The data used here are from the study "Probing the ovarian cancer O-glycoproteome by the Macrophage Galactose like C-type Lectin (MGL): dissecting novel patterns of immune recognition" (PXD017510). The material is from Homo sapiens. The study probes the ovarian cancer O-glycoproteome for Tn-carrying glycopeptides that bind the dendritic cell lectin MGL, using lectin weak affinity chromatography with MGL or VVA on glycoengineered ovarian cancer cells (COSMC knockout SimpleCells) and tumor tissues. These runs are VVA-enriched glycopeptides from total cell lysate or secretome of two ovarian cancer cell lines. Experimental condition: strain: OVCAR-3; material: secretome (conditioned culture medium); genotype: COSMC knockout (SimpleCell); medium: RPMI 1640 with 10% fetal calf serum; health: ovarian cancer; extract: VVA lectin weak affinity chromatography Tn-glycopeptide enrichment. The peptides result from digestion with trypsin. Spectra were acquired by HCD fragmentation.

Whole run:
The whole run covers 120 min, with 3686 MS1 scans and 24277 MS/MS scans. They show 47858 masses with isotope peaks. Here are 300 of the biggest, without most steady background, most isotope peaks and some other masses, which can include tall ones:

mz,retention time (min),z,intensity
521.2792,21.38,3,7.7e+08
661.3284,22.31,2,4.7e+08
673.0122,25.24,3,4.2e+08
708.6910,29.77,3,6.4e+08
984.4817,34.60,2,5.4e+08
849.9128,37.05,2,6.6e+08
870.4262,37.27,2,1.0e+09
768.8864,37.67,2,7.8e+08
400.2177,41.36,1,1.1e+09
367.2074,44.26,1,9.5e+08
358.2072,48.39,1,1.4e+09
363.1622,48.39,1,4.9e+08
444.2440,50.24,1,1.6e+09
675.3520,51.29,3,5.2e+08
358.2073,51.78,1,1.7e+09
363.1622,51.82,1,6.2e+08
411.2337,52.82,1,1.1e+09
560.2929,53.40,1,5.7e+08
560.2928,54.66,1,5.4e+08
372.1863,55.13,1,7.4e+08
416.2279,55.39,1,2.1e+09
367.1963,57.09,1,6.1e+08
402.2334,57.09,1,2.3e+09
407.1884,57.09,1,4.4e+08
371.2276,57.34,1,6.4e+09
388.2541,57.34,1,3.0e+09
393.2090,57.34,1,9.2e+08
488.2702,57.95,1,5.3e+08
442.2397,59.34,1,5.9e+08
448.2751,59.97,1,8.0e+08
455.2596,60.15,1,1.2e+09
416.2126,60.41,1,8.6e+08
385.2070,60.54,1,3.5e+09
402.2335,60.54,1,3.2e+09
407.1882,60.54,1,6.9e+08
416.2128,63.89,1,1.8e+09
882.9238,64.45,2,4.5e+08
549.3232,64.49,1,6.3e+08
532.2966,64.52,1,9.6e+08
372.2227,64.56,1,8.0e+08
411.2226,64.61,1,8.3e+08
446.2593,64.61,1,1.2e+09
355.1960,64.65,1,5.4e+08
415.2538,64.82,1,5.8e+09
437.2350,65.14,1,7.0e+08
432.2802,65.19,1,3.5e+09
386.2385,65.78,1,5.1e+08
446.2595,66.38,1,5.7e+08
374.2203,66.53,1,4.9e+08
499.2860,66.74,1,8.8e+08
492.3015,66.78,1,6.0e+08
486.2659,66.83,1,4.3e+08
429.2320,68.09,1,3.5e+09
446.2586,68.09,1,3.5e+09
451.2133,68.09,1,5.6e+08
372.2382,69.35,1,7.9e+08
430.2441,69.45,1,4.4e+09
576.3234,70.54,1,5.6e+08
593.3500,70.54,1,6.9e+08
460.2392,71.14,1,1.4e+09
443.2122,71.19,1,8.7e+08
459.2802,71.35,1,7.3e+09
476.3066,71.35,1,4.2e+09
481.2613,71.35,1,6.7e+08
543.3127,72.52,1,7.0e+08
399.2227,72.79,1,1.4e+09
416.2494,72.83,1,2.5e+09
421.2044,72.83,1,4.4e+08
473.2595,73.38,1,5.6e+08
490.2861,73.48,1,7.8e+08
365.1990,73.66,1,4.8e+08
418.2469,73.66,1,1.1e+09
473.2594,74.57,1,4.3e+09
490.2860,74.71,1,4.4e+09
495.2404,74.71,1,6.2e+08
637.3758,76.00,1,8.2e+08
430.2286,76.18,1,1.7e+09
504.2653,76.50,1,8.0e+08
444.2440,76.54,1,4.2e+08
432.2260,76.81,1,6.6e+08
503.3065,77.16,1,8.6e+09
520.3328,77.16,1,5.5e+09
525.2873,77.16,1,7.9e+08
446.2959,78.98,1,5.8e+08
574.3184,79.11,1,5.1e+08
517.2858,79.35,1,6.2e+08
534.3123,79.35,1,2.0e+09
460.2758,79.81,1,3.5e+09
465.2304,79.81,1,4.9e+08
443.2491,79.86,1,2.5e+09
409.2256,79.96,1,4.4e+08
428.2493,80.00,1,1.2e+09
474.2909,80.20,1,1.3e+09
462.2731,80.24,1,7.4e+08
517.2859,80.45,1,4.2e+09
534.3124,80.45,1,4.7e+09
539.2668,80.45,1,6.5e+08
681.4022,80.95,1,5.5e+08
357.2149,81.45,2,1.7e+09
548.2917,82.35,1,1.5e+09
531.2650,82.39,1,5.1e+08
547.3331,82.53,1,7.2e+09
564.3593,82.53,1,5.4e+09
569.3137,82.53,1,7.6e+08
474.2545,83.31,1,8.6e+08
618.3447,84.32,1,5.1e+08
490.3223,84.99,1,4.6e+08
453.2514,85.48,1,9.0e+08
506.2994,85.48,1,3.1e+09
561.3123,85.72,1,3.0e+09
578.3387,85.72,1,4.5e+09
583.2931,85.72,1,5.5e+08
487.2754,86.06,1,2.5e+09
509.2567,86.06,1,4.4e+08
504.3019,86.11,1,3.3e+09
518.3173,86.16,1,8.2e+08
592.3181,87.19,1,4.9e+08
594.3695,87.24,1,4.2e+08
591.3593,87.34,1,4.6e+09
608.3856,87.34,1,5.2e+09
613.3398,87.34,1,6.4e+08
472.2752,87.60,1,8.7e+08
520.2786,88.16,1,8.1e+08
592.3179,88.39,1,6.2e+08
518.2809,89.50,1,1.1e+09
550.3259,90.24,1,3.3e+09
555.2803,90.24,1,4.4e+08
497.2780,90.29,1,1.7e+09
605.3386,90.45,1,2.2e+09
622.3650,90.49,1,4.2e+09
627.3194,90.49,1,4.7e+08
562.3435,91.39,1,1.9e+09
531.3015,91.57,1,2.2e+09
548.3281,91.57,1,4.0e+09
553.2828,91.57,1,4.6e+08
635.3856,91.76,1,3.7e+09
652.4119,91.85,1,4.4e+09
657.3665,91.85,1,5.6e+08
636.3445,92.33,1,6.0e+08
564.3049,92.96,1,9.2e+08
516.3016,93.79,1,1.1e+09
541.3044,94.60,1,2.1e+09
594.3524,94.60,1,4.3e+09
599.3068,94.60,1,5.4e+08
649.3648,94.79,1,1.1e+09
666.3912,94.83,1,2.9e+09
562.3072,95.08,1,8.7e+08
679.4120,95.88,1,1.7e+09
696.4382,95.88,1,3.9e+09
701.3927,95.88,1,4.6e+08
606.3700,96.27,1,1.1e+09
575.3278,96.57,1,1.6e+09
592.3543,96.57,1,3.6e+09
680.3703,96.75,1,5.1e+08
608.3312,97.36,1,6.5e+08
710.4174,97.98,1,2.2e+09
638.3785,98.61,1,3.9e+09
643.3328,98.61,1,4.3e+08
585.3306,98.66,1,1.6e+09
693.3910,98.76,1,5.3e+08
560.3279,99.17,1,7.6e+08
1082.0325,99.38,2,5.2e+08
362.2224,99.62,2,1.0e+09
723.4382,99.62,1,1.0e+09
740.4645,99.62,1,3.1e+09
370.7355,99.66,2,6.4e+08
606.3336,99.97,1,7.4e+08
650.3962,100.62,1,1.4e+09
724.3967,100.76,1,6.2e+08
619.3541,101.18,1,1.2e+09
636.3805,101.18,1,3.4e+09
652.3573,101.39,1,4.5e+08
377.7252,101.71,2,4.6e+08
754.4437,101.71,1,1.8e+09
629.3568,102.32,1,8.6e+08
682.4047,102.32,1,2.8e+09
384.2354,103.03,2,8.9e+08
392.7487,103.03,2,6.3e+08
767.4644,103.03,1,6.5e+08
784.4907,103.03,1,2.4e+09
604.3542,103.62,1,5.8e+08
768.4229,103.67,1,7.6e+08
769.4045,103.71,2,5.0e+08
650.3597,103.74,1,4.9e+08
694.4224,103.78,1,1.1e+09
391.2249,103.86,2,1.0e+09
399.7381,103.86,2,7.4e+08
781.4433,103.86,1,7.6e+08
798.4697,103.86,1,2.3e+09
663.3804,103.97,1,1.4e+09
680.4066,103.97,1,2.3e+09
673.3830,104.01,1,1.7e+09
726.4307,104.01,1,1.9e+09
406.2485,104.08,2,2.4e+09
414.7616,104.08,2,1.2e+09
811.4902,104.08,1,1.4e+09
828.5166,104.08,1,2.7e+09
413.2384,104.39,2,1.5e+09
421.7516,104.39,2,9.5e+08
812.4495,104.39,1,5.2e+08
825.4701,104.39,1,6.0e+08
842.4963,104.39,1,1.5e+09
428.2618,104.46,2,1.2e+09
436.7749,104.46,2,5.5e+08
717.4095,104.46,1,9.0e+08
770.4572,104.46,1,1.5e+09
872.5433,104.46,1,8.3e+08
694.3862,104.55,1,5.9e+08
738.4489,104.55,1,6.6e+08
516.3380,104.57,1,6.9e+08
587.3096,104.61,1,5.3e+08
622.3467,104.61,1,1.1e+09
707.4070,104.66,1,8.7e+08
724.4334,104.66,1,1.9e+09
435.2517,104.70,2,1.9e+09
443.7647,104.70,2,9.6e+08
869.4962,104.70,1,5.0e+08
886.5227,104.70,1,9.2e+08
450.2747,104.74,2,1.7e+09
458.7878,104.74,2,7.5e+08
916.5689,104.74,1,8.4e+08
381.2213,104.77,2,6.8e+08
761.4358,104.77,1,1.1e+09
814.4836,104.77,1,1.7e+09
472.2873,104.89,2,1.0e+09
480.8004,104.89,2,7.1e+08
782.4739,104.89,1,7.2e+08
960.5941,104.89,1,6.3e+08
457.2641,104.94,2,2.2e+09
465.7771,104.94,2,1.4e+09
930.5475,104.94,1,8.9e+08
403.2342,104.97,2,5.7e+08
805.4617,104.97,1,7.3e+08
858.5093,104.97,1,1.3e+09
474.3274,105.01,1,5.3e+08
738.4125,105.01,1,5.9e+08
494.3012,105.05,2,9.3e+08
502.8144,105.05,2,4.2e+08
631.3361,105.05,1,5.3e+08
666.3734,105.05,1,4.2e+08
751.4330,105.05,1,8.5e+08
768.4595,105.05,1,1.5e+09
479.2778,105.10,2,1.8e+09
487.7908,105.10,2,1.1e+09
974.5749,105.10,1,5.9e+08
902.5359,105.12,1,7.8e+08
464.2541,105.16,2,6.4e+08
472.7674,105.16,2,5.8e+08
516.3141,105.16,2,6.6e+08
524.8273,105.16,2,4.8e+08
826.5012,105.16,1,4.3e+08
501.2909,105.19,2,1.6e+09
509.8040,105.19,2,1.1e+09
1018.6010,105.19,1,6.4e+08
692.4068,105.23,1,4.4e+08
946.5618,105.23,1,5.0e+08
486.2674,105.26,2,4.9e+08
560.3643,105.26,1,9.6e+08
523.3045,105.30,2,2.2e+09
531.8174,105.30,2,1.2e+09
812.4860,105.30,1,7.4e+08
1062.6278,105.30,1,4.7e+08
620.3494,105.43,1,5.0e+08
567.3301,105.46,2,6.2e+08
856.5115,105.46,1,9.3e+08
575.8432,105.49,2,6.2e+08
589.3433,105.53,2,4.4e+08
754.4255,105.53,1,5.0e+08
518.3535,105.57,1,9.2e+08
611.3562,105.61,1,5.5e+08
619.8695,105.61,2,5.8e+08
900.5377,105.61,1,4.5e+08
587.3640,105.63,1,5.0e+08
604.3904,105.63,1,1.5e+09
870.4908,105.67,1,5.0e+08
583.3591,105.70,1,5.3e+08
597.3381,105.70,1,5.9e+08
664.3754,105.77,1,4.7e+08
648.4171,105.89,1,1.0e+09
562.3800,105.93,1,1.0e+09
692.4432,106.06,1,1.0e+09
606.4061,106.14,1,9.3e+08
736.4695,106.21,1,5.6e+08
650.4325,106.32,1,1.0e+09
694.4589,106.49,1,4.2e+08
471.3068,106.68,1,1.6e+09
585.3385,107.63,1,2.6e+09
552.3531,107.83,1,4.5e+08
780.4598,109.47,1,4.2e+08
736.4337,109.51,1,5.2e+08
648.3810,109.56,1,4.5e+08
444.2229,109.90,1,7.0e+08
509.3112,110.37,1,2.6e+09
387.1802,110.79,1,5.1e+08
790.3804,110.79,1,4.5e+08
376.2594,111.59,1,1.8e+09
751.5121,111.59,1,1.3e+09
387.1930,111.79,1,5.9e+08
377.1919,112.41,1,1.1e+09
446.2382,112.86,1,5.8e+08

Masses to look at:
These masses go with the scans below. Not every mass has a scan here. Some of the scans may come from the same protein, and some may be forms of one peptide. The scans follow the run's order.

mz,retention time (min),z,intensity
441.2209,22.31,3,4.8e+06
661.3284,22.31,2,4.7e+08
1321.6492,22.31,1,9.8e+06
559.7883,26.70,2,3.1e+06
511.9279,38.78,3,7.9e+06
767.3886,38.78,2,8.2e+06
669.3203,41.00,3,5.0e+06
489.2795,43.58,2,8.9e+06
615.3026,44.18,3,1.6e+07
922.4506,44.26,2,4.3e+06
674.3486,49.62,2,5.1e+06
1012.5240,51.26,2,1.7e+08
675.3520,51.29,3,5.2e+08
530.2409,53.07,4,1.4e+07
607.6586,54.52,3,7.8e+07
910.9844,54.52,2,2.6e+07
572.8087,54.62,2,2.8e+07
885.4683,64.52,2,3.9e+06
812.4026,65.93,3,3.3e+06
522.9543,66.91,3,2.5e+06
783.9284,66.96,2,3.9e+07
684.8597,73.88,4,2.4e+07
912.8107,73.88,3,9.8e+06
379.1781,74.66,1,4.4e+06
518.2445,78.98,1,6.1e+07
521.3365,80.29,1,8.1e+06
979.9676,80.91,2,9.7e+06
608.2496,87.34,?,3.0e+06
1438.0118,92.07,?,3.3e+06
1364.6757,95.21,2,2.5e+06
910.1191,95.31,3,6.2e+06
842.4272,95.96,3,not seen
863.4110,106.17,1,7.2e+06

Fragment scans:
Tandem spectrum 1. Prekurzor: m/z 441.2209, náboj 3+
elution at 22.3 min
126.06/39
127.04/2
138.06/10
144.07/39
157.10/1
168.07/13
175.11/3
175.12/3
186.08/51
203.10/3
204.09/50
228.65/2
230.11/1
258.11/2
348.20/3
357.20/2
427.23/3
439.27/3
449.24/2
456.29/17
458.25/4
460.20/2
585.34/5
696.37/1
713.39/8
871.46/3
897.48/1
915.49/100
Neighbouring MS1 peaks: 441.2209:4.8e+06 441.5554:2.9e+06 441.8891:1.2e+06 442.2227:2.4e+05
Peak annotations:
mz,ion
175.12,y1
456.29,y4
228.65,y4++
585.34,y5
713.39,y6
357.20,y6++
203.10,b2
460.20,b4
439.27,y4-NH3
696.37,y6-NH3
348.20,y6-H2O++
175.11,a2
138.06,oxonium HexNAc fragment
144.07,oxonium HexNAc fragment
168.07,oxonium HexNAc-2H2O
186.08,oxonium HexNAc-H2O
204.09,oxonium HexNAc
458.25,Y0++
915.49,Y0
230.11,int(TQ)
258.11,int(QE)
What it could be:
  TTQEPLAR plus O-linked sugar of composition HexNAc2 (+406.159 Da), site not determined, 0.90
Protein: Amyloid-beta precursor protein (APP, P05067)

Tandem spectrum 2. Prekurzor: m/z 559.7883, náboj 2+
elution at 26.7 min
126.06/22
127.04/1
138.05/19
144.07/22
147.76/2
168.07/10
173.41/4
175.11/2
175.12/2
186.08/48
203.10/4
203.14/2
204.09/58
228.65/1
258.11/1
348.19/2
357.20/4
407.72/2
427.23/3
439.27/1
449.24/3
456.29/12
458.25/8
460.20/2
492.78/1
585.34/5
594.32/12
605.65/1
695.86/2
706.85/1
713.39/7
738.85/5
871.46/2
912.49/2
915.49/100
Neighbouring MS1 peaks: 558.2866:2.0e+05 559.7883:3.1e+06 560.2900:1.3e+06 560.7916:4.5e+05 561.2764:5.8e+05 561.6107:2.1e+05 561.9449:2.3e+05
Peak annotations:
mz,ion
175.12,y1
456.29,y4
228.65,y4++
585.34,y5
713.39,y6
357.20,y6++
407.72,y7++
203.10,b2
460.20,b4
439.27,y4-NH3
348.19,y6-H2O++
175.11,a2
138.05,oxonium HexNAc fragment
144.07,oxonium HexNAc fragment
168.07,oxonium HexNAc-2H2O
186.08,oxonium HexNAc-H2O
204.09,oxonium HexNAc
458.25,Y0++
915.49,Y0
258.11,int(QE)
What it could be:
  TTQEPLAR and O-linked sugar of composition HexNAc1 (+203.079 Da), position not fixed by the fragments, 0.90
Protein: Amyloid-beta precursor protein (APP, P05067)

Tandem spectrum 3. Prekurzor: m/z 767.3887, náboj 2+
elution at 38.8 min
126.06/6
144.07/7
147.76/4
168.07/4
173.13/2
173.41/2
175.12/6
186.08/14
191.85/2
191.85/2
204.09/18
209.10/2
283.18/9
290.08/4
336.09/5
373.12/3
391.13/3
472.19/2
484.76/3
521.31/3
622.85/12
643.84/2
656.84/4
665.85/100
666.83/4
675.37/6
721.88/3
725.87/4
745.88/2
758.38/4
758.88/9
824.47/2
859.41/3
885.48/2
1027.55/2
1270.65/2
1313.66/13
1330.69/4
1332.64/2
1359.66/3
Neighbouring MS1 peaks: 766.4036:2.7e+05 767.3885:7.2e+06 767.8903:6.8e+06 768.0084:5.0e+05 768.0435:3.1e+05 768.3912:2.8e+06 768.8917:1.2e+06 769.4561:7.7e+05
Peak annotations:
mz,ion
175.12,y1
675.37,y4
622.85,y10++
290.08,b2
391.13,b3
859.41,b8
1359.66,b11
885.48,y6-NH3
1027.55,y8-NH3
373.12,b3-H2O
472.19,b4-H2O
758.38,parent-H2O++
758.88,parent-NH3++
What it could be:
  C[Carbamidomethyl]ETVAAARPVT[HexNAc]R, 0.40
Protein: Platelet-derived growth factor subunit B (PDGFB, P01127), if the peptide is right

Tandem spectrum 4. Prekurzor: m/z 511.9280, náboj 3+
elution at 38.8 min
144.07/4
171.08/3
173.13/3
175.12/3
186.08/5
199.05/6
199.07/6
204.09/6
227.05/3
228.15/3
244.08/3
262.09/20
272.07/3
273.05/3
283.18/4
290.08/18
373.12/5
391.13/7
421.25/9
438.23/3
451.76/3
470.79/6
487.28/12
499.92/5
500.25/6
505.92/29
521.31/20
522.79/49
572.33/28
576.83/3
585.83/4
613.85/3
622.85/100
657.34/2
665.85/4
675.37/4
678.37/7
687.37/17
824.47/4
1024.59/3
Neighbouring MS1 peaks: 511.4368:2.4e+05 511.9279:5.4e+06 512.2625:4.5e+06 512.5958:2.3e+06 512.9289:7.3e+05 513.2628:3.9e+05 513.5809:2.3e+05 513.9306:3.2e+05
Peak annotations:
mz,ion
175.12,y1
675.37,y4
451.76,y6++
487.28,y7++
522.79,y8++
572.33,y9++
622.85,y10++
687.37,y11++
290.08,b2
391.13,b3
613.85,y10-H2O++
678.37,y11-H2O++
272.07,b2-H2O
373.12,b3-H2O
262.09,a2
505.92,parent-H2O+++
228.15,int(AR)
What it could be:
  C[Carbamidomethyl]ETVAAARPVT[HexNAc]R, 0.85
Protein: Platelet-derived growth factor subunit B (PDGFB, P01127)

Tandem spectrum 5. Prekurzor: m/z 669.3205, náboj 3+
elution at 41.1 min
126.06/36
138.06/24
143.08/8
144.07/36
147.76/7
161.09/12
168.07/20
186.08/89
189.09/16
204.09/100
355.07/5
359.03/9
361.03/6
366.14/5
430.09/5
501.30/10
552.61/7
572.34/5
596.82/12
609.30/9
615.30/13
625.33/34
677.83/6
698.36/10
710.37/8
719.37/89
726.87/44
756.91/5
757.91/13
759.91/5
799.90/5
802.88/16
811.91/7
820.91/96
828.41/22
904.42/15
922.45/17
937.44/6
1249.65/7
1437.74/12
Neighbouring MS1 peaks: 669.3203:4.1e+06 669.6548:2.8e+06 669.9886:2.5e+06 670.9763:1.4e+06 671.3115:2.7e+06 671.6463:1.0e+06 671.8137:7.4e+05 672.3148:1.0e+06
Peak annotations: none
What it could be: no peptide assigned

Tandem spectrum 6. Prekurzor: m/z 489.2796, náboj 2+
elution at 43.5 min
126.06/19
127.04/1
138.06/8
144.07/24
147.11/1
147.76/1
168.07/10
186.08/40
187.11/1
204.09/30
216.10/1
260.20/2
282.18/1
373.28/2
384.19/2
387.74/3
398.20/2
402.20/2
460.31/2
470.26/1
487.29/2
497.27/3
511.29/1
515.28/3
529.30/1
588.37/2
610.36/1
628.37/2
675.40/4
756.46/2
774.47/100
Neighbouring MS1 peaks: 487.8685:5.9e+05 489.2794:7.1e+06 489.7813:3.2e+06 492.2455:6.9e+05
Peak annotations:
mz,ion
147.11,y1
260.20,y2
373.28,y3
460.31,y4
588.37,y5
675.40,y6
187.11,b2
402.20,b4
515.28,b5
628.37,b6
384.19,b4-H2O
497.27,b5-H2O
610.36,b6-H2O
487.29,a5
138.06,oxonium HexNAc fragment
144.07,oxonium HexNAc fragment
168.07,oxonium HexNAc-2H2O
186.08,oxonium HexNAc-H2O
204.09,oxonium HexNAc
387.74,Y0++
774.47,Y0
216.10,int(SQ)
What it could be:
  VSQSLLK with O-linked sugar of composition HexNAc1 (+203.079 Da) (unlocalised), 0.90
Protein: a variant or close relative of Amyloid-beta precursor protein (APP, P05067)

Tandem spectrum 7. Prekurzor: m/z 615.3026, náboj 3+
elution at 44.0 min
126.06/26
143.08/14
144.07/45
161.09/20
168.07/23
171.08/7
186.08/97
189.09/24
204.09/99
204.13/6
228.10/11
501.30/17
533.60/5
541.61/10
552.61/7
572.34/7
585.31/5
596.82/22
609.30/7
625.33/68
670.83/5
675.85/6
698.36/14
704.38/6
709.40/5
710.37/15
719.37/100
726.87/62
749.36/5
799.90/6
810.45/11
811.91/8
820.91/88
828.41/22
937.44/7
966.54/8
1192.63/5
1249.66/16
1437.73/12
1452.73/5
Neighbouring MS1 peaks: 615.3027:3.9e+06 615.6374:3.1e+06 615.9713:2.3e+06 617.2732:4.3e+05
Peak annotations:
mz,ion
204.13,y2
501.30,y5
572.34,y6
709.40,y7
810.45,y8
966.54,y10
1192.63,y12
596.82,y12++
1249.66,y13
625.33,y13++
609.30,parent-H2O+++
What it could be:
  S[HexNAc]T[HexNAc]GPEGVTHAPSLGK, 0.85
Protein: Fibulin-2 (FBLN2, P98095)

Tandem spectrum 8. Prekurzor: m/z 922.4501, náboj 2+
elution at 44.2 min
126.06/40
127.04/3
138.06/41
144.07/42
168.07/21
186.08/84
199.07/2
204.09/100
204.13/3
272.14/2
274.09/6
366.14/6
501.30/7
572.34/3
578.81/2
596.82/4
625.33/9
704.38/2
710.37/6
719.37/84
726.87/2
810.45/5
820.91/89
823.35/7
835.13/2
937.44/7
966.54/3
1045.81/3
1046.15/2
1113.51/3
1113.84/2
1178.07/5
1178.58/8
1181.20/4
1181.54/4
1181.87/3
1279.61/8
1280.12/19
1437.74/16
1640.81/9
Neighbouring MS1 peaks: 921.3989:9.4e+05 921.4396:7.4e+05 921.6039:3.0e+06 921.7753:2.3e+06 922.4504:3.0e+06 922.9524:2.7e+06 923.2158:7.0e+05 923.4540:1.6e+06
Peak annotations:
mz,ion
204.13,y2
501.30,y5
572.34,y6
810.45,y8
966.54,y10
596.82,y12++
625.33,y13++
What it could be:
  S[HexNAc]T[HexNAc]GPEGVTHAPSLGK, 0.40
Protein: Fibulin-2 (FBLN2, P98095), if the peptide is right

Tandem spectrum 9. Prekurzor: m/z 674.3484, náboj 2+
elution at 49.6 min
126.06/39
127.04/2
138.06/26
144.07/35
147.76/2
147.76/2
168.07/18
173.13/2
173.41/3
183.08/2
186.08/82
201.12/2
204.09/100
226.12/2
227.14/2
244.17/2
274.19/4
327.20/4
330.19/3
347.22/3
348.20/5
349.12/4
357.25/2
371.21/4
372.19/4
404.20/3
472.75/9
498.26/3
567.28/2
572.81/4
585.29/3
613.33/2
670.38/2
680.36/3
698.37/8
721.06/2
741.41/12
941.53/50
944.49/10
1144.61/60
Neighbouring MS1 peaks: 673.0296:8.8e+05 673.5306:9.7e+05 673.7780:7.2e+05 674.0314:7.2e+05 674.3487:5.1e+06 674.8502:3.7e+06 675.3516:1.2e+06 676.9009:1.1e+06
Peak annotations: none
What it could be: no reliable match

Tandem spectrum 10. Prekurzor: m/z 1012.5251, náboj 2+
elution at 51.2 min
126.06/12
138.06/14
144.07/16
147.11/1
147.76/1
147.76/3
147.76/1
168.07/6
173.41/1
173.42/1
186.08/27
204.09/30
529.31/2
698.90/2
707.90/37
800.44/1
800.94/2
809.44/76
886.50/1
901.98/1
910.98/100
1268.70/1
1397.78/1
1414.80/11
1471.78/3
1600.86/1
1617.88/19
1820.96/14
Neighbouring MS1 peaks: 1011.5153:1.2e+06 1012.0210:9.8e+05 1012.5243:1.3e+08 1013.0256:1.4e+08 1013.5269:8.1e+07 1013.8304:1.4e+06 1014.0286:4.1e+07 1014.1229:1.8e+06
Peak annotations: none
What it could be: not identified

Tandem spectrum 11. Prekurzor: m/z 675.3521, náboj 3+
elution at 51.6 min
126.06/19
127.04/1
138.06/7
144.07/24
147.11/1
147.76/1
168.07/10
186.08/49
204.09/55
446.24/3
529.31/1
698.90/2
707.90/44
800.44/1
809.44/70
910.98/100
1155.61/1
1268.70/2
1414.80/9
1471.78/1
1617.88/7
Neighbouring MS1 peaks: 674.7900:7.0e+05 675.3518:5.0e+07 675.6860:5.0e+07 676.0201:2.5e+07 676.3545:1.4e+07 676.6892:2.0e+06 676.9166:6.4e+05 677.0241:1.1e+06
Peak annotations: none
What it could be: no confident match

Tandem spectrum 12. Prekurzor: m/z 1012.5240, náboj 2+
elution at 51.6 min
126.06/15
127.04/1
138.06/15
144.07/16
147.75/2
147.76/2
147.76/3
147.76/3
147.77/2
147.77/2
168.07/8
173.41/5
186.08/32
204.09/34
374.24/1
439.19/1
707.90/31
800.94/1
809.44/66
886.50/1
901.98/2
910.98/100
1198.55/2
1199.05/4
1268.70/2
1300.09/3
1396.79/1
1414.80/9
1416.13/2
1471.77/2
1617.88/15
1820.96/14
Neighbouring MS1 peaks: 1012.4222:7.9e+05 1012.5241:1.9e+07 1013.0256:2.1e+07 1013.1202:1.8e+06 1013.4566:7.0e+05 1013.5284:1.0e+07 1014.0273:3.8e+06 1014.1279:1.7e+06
Peak annotations: none
What it could be: no confident match

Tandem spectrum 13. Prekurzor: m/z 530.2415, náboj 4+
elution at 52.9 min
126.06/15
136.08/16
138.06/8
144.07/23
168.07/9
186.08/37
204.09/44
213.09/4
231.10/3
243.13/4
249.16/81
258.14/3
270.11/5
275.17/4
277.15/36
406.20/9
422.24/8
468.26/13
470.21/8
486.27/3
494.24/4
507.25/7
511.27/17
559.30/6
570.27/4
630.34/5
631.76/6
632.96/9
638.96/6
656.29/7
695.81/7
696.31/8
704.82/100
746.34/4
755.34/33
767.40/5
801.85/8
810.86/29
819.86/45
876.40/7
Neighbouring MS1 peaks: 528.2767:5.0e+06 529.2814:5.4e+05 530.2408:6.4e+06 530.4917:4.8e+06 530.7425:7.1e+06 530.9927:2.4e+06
Peak annotations:
mz,ion
275.17,y2
422.24,y3
559.30,y4
630.34,y5
767.40,y6
570.27,y9++
656.29,y11++
704.82,y12++
470.21,y12+++
755.34,y13++
819.86,y14++
876.40,y15++
277.15,b2
406.20,b3
507.25,b4
258.14,y2-NH3
695.81,y12-H2O++
696.31,y12-NH3++
746.34,y13-H2O++
810.86,y14-H2O++
249.16,a2
138.06,oxonium HexNAc fragment
144.07,oxonium HexNAc fragment
168.07,oxonium HexNAc-2H2O
186.08,oxonium HexNAc-H2O
204.09,oxonium HexNAc
638.96,Y0+++
213.09,int(ET-H2O)
231.10,int(ET)
243.13,int(LE)
270.11,int(PGD)
136.08,imm. Y
What it could be:
  YLET[Glycan:O-HexNAc1]PGDENEHAHFQK, 0.90
Protein: Amyloid-beta precursor protein (APP, P05067)

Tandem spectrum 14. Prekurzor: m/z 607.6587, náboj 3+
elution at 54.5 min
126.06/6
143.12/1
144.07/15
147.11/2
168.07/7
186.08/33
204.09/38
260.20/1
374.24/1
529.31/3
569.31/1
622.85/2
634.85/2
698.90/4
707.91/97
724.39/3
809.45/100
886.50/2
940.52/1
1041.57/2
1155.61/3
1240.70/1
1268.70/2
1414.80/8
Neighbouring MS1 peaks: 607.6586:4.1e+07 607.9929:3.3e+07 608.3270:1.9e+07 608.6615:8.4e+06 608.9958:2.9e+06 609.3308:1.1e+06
Peak annotations: none
What it could be: no confident match

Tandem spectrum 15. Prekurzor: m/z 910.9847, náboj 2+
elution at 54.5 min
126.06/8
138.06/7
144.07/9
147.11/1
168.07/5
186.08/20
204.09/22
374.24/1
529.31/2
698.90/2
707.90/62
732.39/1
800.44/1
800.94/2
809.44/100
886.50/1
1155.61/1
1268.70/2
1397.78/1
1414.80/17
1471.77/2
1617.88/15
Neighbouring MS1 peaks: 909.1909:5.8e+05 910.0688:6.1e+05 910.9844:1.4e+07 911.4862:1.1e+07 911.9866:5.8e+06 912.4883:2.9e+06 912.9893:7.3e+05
Peak annotations:
mz,ion
147.11,y1
374.24,y3
732.39,b5
What it could be:
  GLTT[HexNAc]RPGSGLT[HexNAc]NIK, 0.10
  GLT[HexNAc]TRPGSGLT[HexNAc]NIK, 0.10
  GLT[HexNAc]TRPGS[HexNAc]GLTNIK, 0.05
  GLTT[HexNAc]RPGS[HexNAc]GLTNIK, 0.05
Positional isomers that this scan does not fully resolve.
Protein: Amyloid-beta precursor protein (APP, P05067), if the peptide is right

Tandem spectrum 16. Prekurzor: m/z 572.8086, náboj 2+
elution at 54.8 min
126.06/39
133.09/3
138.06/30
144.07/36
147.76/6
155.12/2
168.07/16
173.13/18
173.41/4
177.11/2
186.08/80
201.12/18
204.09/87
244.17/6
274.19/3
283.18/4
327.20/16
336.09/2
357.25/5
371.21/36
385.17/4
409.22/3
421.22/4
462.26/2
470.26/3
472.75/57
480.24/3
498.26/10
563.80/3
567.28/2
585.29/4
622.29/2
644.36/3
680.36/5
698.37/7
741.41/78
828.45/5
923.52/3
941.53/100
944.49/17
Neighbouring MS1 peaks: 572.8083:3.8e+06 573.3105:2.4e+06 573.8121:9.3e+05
Peak annotations:
mz,ion
244.17,y2
357.25,y3
644.36,y6
741.41,y7
371.21,y7++
828.45,y8
201.12,b2
585.29,b6
698.37,b7
567.28,b6-H2O
680.36,b7-H2O
173.13,a2
138.06,oxonium HexNAc fragment
144.07,oxonium HexNAc fragment
168.07,oxonium HexNAc-2H2O
186.08,oxonium HexNAc-H2O
204.09,oxonium HexNAc
941.53,Y0
385.17,int(PASE)
498.26,int(PASEL)
What it could be:
  LSPASELPK plus O-linked sugar of composition HexNAc1 (+203.079 Da), site not determined, 0.90
Protein: Chondroitin sulfate proteoglycan 5 (CSPG5, O95196)

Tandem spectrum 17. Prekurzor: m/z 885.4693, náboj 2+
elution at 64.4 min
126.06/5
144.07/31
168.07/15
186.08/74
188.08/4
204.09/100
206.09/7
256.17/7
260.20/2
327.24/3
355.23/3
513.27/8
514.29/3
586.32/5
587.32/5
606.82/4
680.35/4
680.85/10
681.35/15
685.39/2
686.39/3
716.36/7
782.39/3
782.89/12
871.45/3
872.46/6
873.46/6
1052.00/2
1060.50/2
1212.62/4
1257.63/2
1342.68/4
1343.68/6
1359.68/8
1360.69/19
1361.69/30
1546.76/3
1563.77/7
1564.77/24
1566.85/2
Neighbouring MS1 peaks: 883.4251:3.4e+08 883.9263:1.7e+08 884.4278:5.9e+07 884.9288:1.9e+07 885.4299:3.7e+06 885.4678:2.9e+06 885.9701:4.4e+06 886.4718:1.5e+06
Peak annotations: none
What it could be: none found

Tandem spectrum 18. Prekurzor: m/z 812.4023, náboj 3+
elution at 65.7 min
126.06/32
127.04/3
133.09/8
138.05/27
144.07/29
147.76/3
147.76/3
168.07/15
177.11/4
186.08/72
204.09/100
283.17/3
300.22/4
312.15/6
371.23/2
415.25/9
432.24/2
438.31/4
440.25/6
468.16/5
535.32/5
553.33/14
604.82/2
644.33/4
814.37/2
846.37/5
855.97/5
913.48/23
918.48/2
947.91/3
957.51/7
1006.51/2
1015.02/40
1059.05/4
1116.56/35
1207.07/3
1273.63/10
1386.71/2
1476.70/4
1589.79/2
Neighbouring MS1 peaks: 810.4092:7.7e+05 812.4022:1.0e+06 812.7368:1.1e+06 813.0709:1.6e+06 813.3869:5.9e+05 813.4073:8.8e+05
Peak annotations: none
What it could be: no peptide assigned

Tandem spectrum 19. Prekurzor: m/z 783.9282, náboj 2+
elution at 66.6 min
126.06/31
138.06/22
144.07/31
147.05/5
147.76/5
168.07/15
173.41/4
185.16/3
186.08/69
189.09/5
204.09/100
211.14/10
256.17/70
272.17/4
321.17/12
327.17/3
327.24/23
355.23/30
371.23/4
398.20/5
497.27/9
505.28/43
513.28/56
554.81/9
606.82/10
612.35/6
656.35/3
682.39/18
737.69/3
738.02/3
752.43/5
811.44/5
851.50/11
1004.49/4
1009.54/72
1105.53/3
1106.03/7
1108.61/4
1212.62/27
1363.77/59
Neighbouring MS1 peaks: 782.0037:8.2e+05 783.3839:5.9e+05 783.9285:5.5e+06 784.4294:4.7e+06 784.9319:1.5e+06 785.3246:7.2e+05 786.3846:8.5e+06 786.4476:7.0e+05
Peak annotations:
mz,ion
272.17,y2
513.28,y5
612.35,y6
811.44,y8
1009.54,y10
505.28,y10++
1108.61,y11
554.81,y11++
256.17,b3
355.23,b4
752.43,b8
851.50,b9
327.24,a4
138.06,oxonium HexNAc fragment
144.07,oxonium HexNAc fragment
168.07,oxonium HexNAc-2H2O
186.08,oxonium HexNAc-H2O
204.09,oxonium HexNAc
682.39,Y0++
1363.77,Y0
327.17,int(PTQ)
398.20,int(PTQA)
497.27,int(PTQAV)
What it could be:
  AALVPTQAVPGSPR and O-linked sugar of composition HexNAc1 (+203.079 Da), position not fixed by the fragments, 0.90
Protein: Fibulin-2 (FBLN2, P98095)

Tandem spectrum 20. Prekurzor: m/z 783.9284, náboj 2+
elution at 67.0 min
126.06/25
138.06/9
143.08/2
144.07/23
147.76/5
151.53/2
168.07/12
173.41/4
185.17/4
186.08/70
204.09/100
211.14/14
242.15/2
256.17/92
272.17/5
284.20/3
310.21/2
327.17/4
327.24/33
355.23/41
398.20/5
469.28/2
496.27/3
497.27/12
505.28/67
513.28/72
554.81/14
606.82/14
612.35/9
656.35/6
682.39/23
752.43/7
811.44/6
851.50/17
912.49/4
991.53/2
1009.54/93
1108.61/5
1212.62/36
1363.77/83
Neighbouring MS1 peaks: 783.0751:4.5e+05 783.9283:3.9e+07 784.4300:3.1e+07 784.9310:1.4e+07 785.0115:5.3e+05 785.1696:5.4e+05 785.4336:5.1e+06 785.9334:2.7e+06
Peak annotations:
mz,ion
272.17,y2
513.28,y5
612.35,y6
811.44,y8
912.49,y9
1009.54,y10
505.28,y10++
1108.61,y11
554.81,y11++
143.08,b2
256.17,b3
355.23,b4
752.43,b8
851.50,b9
991.53,y10-H2O
496.27,y10-H2O++
327.24,a4
138.06,oxonium HexNAc fragment
144.07,oxonium HexNAc fragment
168.07,oxonium HexNAc-2H2O
186.08,oxonium HexNAc-H2O
204.09,oxonium HexNAc
682.39,Y0++
1363.77,Y0
284.20,int(ALV)
310.21,int(LVP)
327.17,int(PTQ)
398.20,int(PTQA)
497.27,int(PTQAV)
What it could be:
  AALVPTQAVPGSPR, carrying O-linked sugar of composition HexNAc1 (+203.079 Da) at an undetermined site, 0.90
Protein: Fibulin-2 (FBLN2, P98095)

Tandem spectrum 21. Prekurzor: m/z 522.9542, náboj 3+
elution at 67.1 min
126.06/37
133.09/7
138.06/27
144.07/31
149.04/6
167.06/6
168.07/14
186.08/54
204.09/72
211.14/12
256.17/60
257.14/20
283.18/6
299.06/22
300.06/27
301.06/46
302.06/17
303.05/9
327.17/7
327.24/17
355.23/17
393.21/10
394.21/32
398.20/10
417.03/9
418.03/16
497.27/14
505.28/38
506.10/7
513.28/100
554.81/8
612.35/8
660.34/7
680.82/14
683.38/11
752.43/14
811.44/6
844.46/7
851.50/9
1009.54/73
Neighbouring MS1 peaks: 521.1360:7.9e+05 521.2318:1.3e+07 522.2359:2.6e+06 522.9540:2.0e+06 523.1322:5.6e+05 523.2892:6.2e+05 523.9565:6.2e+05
Peak annotations: none
What it could be: none found

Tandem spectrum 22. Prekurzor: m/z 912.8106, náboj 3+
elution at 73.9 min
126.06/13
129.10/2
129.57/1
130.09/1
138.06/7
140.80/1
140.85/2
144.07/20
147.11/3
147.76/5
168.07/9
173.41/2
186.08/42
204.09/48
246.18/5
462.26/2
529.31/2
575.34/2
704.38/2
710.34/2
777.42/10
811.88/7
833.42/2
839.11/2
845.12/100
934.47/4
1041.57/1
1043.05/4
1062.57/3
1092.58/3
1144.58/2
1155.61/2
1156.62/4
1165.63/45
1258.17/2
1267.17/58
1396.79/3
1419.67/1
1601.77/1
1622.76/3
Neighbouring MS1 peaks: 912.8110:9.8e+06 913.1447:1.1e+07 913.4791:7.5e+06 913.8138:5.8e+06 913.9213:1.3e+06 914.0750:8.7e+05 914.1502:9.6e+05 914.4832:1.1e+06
Peak annotations:
mz,ion
147.11,y1
246.18,y2
462.26,y4
575.34,y5
704.38,y6
833.42,y7
934.47,y8
1062.57,y9
529.31,b5
129.10,y1-H2O
130.09,y1-NH3
What it could be:
  GLTTRPGS[HexNAc]GLT[HexNAc]NIKTEEISEVK, 0.15
  GLTTRPGSGLT[HexNAc]N[HexNAc]IKTEEISEVK, 0.10
  GLTTRPGS[HexNAc]GLTN[HexNAc]IKTEEISEVK, 0.05
Positional isomers that this scan does not fully resolve.
Protein: Amyloid-beta precursor protein (APP, P05067), if the peptide is right

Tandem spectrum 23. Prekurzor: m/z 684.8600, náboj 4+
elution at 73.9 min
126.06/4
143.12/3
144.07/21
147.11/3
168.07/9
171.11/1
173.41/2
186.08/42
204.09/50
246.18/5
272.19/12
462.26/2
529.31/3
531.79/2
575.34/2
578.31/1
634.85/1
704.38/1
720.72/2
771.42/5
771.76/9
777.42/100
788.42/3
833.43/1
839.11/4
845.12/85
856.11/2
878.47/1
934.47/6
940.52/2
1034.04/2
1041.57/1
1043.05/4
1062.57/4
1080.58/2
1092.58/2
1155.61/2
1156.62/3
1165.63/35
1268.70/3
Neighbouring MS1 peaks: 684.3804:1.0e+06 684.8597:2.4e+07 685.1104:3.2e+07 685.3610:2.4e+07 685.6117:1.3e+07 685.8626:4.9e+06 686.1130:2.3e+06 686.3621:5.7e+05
Peak annotations:
mz,ion
147.11,y1
246.18,y2
462.26,y4
575.34,y5
704.38,y6
833.43,y7
934.47,y8
1062.57,y9
531.79,y9++
856.11,y20+++
171.11,b2
529.31,b5
940.52,b10
143.12,a2
What it could be:
  GLTTRPGSGLT[HexNAc]N[HexNAc]IKTEEISEVK, 0.25
Protein: Amyloid-beta precursor protein (APP, P05067), if the peptide is right

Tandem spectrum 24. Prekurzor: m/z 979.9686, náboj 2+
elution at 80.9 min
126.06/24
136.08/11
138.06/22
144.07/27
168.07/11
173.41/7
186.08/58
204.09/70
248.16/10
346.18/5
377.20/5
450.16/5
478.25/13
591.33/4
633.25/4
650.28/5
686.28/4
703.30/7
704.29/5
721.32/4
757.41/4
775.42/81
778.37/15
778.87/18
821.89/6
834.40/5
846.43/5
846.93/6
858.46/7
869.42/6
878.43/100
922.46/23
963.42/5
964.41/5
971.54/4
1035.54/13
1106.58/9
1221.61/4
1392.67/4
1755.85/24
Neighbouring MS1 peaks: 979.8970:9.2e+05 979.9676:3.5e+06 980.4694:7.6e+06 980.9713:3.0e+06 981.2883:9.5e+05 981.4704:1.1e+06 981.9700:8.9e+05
Peak annotations:
mz,ion
248.16,y2
377.20,y3
478.25,y4
591.33,y5
775.42,y7
922.46,y8
1035.54,y9
1106.58,y10
1221.61,y11
1392.67,y13
778.37,y14++
821.89,y15++
650.28,b6
721.32,b7
834.40,b8
757.41,y7-H2O
858.46,y8-CH4SO
971.54,y9-CH4SO
346.18,b3-H2O
633.25,b6-NH3
703.30,b7-H2O
704.29,b7-NH3
963.42,b9-H2O
964.41,b9-NH3
138.06,oxonium HexNAc fragment
144.07,oxonium HexNAc fragment
168.07,oxonium HexNAc-2H2O
186.08,oxonium HexNAc-H2O
204.09,oxonium HexNAc
878.43,Y0++
1755.85,Y0
450.16,int(YGND)
136.08,imm. Y
778.87,y14++ isotope
What it could be:
  ISYGNDALM[Oxidation]PSLTETK + O-linked sugar of composition HexNAc1 (+203.079 Da) (site open), 0.90
Protein: Amyloid-beta precursor protein (APP, P05067)

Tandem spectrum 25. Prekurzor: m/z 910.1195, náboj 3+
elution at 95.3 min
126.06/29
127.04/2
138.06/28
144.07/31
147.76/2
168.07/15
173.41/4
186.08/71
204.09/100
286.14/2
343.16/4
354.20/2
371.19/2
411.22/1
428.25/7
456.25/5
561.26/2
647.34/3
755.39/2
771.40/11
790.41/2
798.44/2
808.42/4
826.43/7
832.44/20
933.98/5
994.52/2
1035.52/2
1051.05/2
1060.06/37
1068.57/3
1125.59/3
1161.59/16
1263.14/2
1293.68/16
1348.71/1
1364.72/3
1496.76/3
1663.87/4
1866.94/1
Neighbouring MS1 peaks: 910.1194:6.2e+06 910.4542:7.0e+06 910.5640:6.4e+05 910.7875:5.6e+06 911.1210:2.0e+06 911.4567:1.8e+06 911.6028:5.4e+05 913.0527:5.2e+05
Peak annotations:
mz,ion
561.26,y4
771.40,y6
1068.57,y9
1125.59,y10
1293.68,y12
647.34,y12++
1364.72,y13
1663.87,y16
832.44,y16++
286.14,b3
343.16,b4
456.25,b5
755.39,b8
826.43,b9
994.52,b11
1348.71,b15
808.42,b9-H2O
428.25,a5
798.44,a9
138.06,oxonium HexNAc fragment
144.07,oxonium HexNAc fragment
168.07,oxonium HexNAc-2H2O
186.08,oxonium HexNAc-H2O
204.09,oxonium HexNAc
1060.06,Y0++
1161.59,Y1++
371.19,int(IQE)
What it could be:
  GLDGLPTTAPAGPSLPIQEER + O-linked sugar of composition HexNAc3 (+609.238 Da) (site open), 0.90
Protein: Fibulin-2 (FBLN2, P98095)

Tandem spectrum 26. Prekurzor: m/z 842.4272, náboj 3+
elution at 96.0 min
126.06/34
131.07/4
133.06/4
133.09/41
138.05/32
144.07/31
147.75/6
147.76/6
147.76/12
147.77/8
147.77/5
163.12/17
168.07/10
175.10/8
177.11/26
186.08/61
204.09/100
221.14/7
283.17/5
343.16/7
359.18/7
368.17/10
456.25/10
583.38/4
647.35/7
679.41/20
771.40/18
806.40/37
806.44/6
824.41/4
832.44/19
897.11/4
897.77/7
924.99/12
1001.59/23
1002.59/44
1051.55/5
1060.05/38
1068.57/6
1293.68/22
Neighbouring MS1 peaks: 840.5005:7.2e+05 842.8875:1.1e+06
Peak annotations: none
What it could be: unidentified

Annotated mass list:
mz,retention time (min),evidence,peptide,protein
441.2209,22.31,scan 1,TTQEPLAR + O-linked sugar of composition HexNAc2 (+406.159 Da) (site open),APP
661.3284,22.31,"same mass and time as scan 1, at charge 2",TTQEPLAR with O-linked sugar of composition HexNAc2 (+406.159 Da) (unlocalised),APP
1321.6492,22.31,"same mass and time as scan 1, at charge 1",TTQEPLAR with O-linked sugar of composition HexNAc2 (+406.159 Da) (unlocalised),APP
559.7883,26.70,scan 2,"TTQEPLAR and O-linked sugar of composition HexNAc1 (+203.079 Da), position not fixed by the fragments",APP
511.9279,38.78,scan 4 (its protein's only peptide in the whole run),C[Carbamidomethyl]ETVAAARPVT[HexNAc]R,PDGFB (rests on one peptide)
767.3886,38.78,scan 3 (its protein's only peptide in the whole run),C[Carbamidomethyl]ETVAAARPVT[HexNAc]R (only a guess),"PDGFB, if the peptide is right (rests on one peptide)"
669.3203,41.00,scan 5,unassigned,-
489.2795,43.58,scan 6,VSQSLLK with O-linked sugar of composition HexNAc1 (+203.079 Da) (unlocalised),a variant or close relative of APP
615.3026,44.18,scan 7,S[HexNAc]T[HexNAc]GPEGVTHAPSLGK,FBLN2
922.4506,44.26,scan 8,S[HexNAc]T[HexNAc]GPEGVTHAPSLGK (only a guess),"FBLN2, if the peptide is right"
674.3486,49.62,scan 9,unassigned,-
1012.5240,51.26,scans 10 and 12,unassigned,-
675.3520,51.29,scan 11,unassigned,-
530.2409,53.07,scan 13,YLET[Glycan:O-HexNAc1]PGDENEHAHFQK,APP
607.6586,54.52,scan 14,unassigned,-
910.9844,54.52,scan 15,GLTT[HexNAc]RPGSGLT[HexNAc]NIK (only a guess),"APP, if the peptide is right"
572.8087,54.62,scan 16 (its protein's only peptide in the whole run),"LSPASELPK, carrying O-linked sugar of composition HexNAc1 (+203.079 Da) at an undetermined site",CSPG5 (rests on one peptide)
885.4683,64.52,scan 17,unassigned,-
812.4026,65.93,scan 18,unassigned,-
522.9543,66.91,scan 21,unassigned,-
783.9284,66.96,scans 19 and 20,AALVPTQAVPGSPR + O-linked sugar of composition HexNAc1 (+203.079 Da) (site open),FBLN2
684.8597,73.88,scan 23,GLTTRPGSGLT[HexNAc]N[HexNAc]IKTEEISEVK (only a guess),"APP, if the peptide is right"
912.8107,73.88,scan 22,GLTTRPGS[HexNAc]GLT[HexNAc]NIKTEEISEVK (only a guess),"APP, if the peptide is right"
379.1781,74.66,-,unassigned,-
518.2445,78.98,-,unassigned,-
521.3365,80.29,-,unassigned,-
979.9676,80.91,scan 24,"ISYGNDALM[Oxidation]PSLTETK plus O-linked sugar of composition HexNAc1 (+203.079 Da), site not determined",APP
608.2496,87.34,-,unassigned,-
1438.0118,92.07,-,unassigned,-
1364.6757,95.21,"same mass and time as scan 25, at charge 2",GLDGLPTTAPAGPSLPIQEER + O-linked sugar of composition HexNAc3 (+609.238 Da) (site open),FBLN2
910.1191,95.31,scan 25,"GLDGLPTTAPAGPSLPIQEER and O-linked sugar of composition HexNAc3 (+609.238 Da), position not fixed by the fragments",FBLN2
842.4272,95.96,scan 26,unassigned,-
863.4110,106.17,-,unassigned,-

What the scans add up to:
- Scans 1, 2, 6, 13 and 24: 4 peptides of Amyloid-beta precursor protein (APP, P05067) or of its close relatives. Scans 15, 22 and 23 may belong here too.
- Scans 7, 19, 20 and 25: 3 peptides of Fibulin-2 (FBLN2, P98095). These scans cover residues 303-323 and 350-378 of its 1184 residues. Scan 8 may belong here too.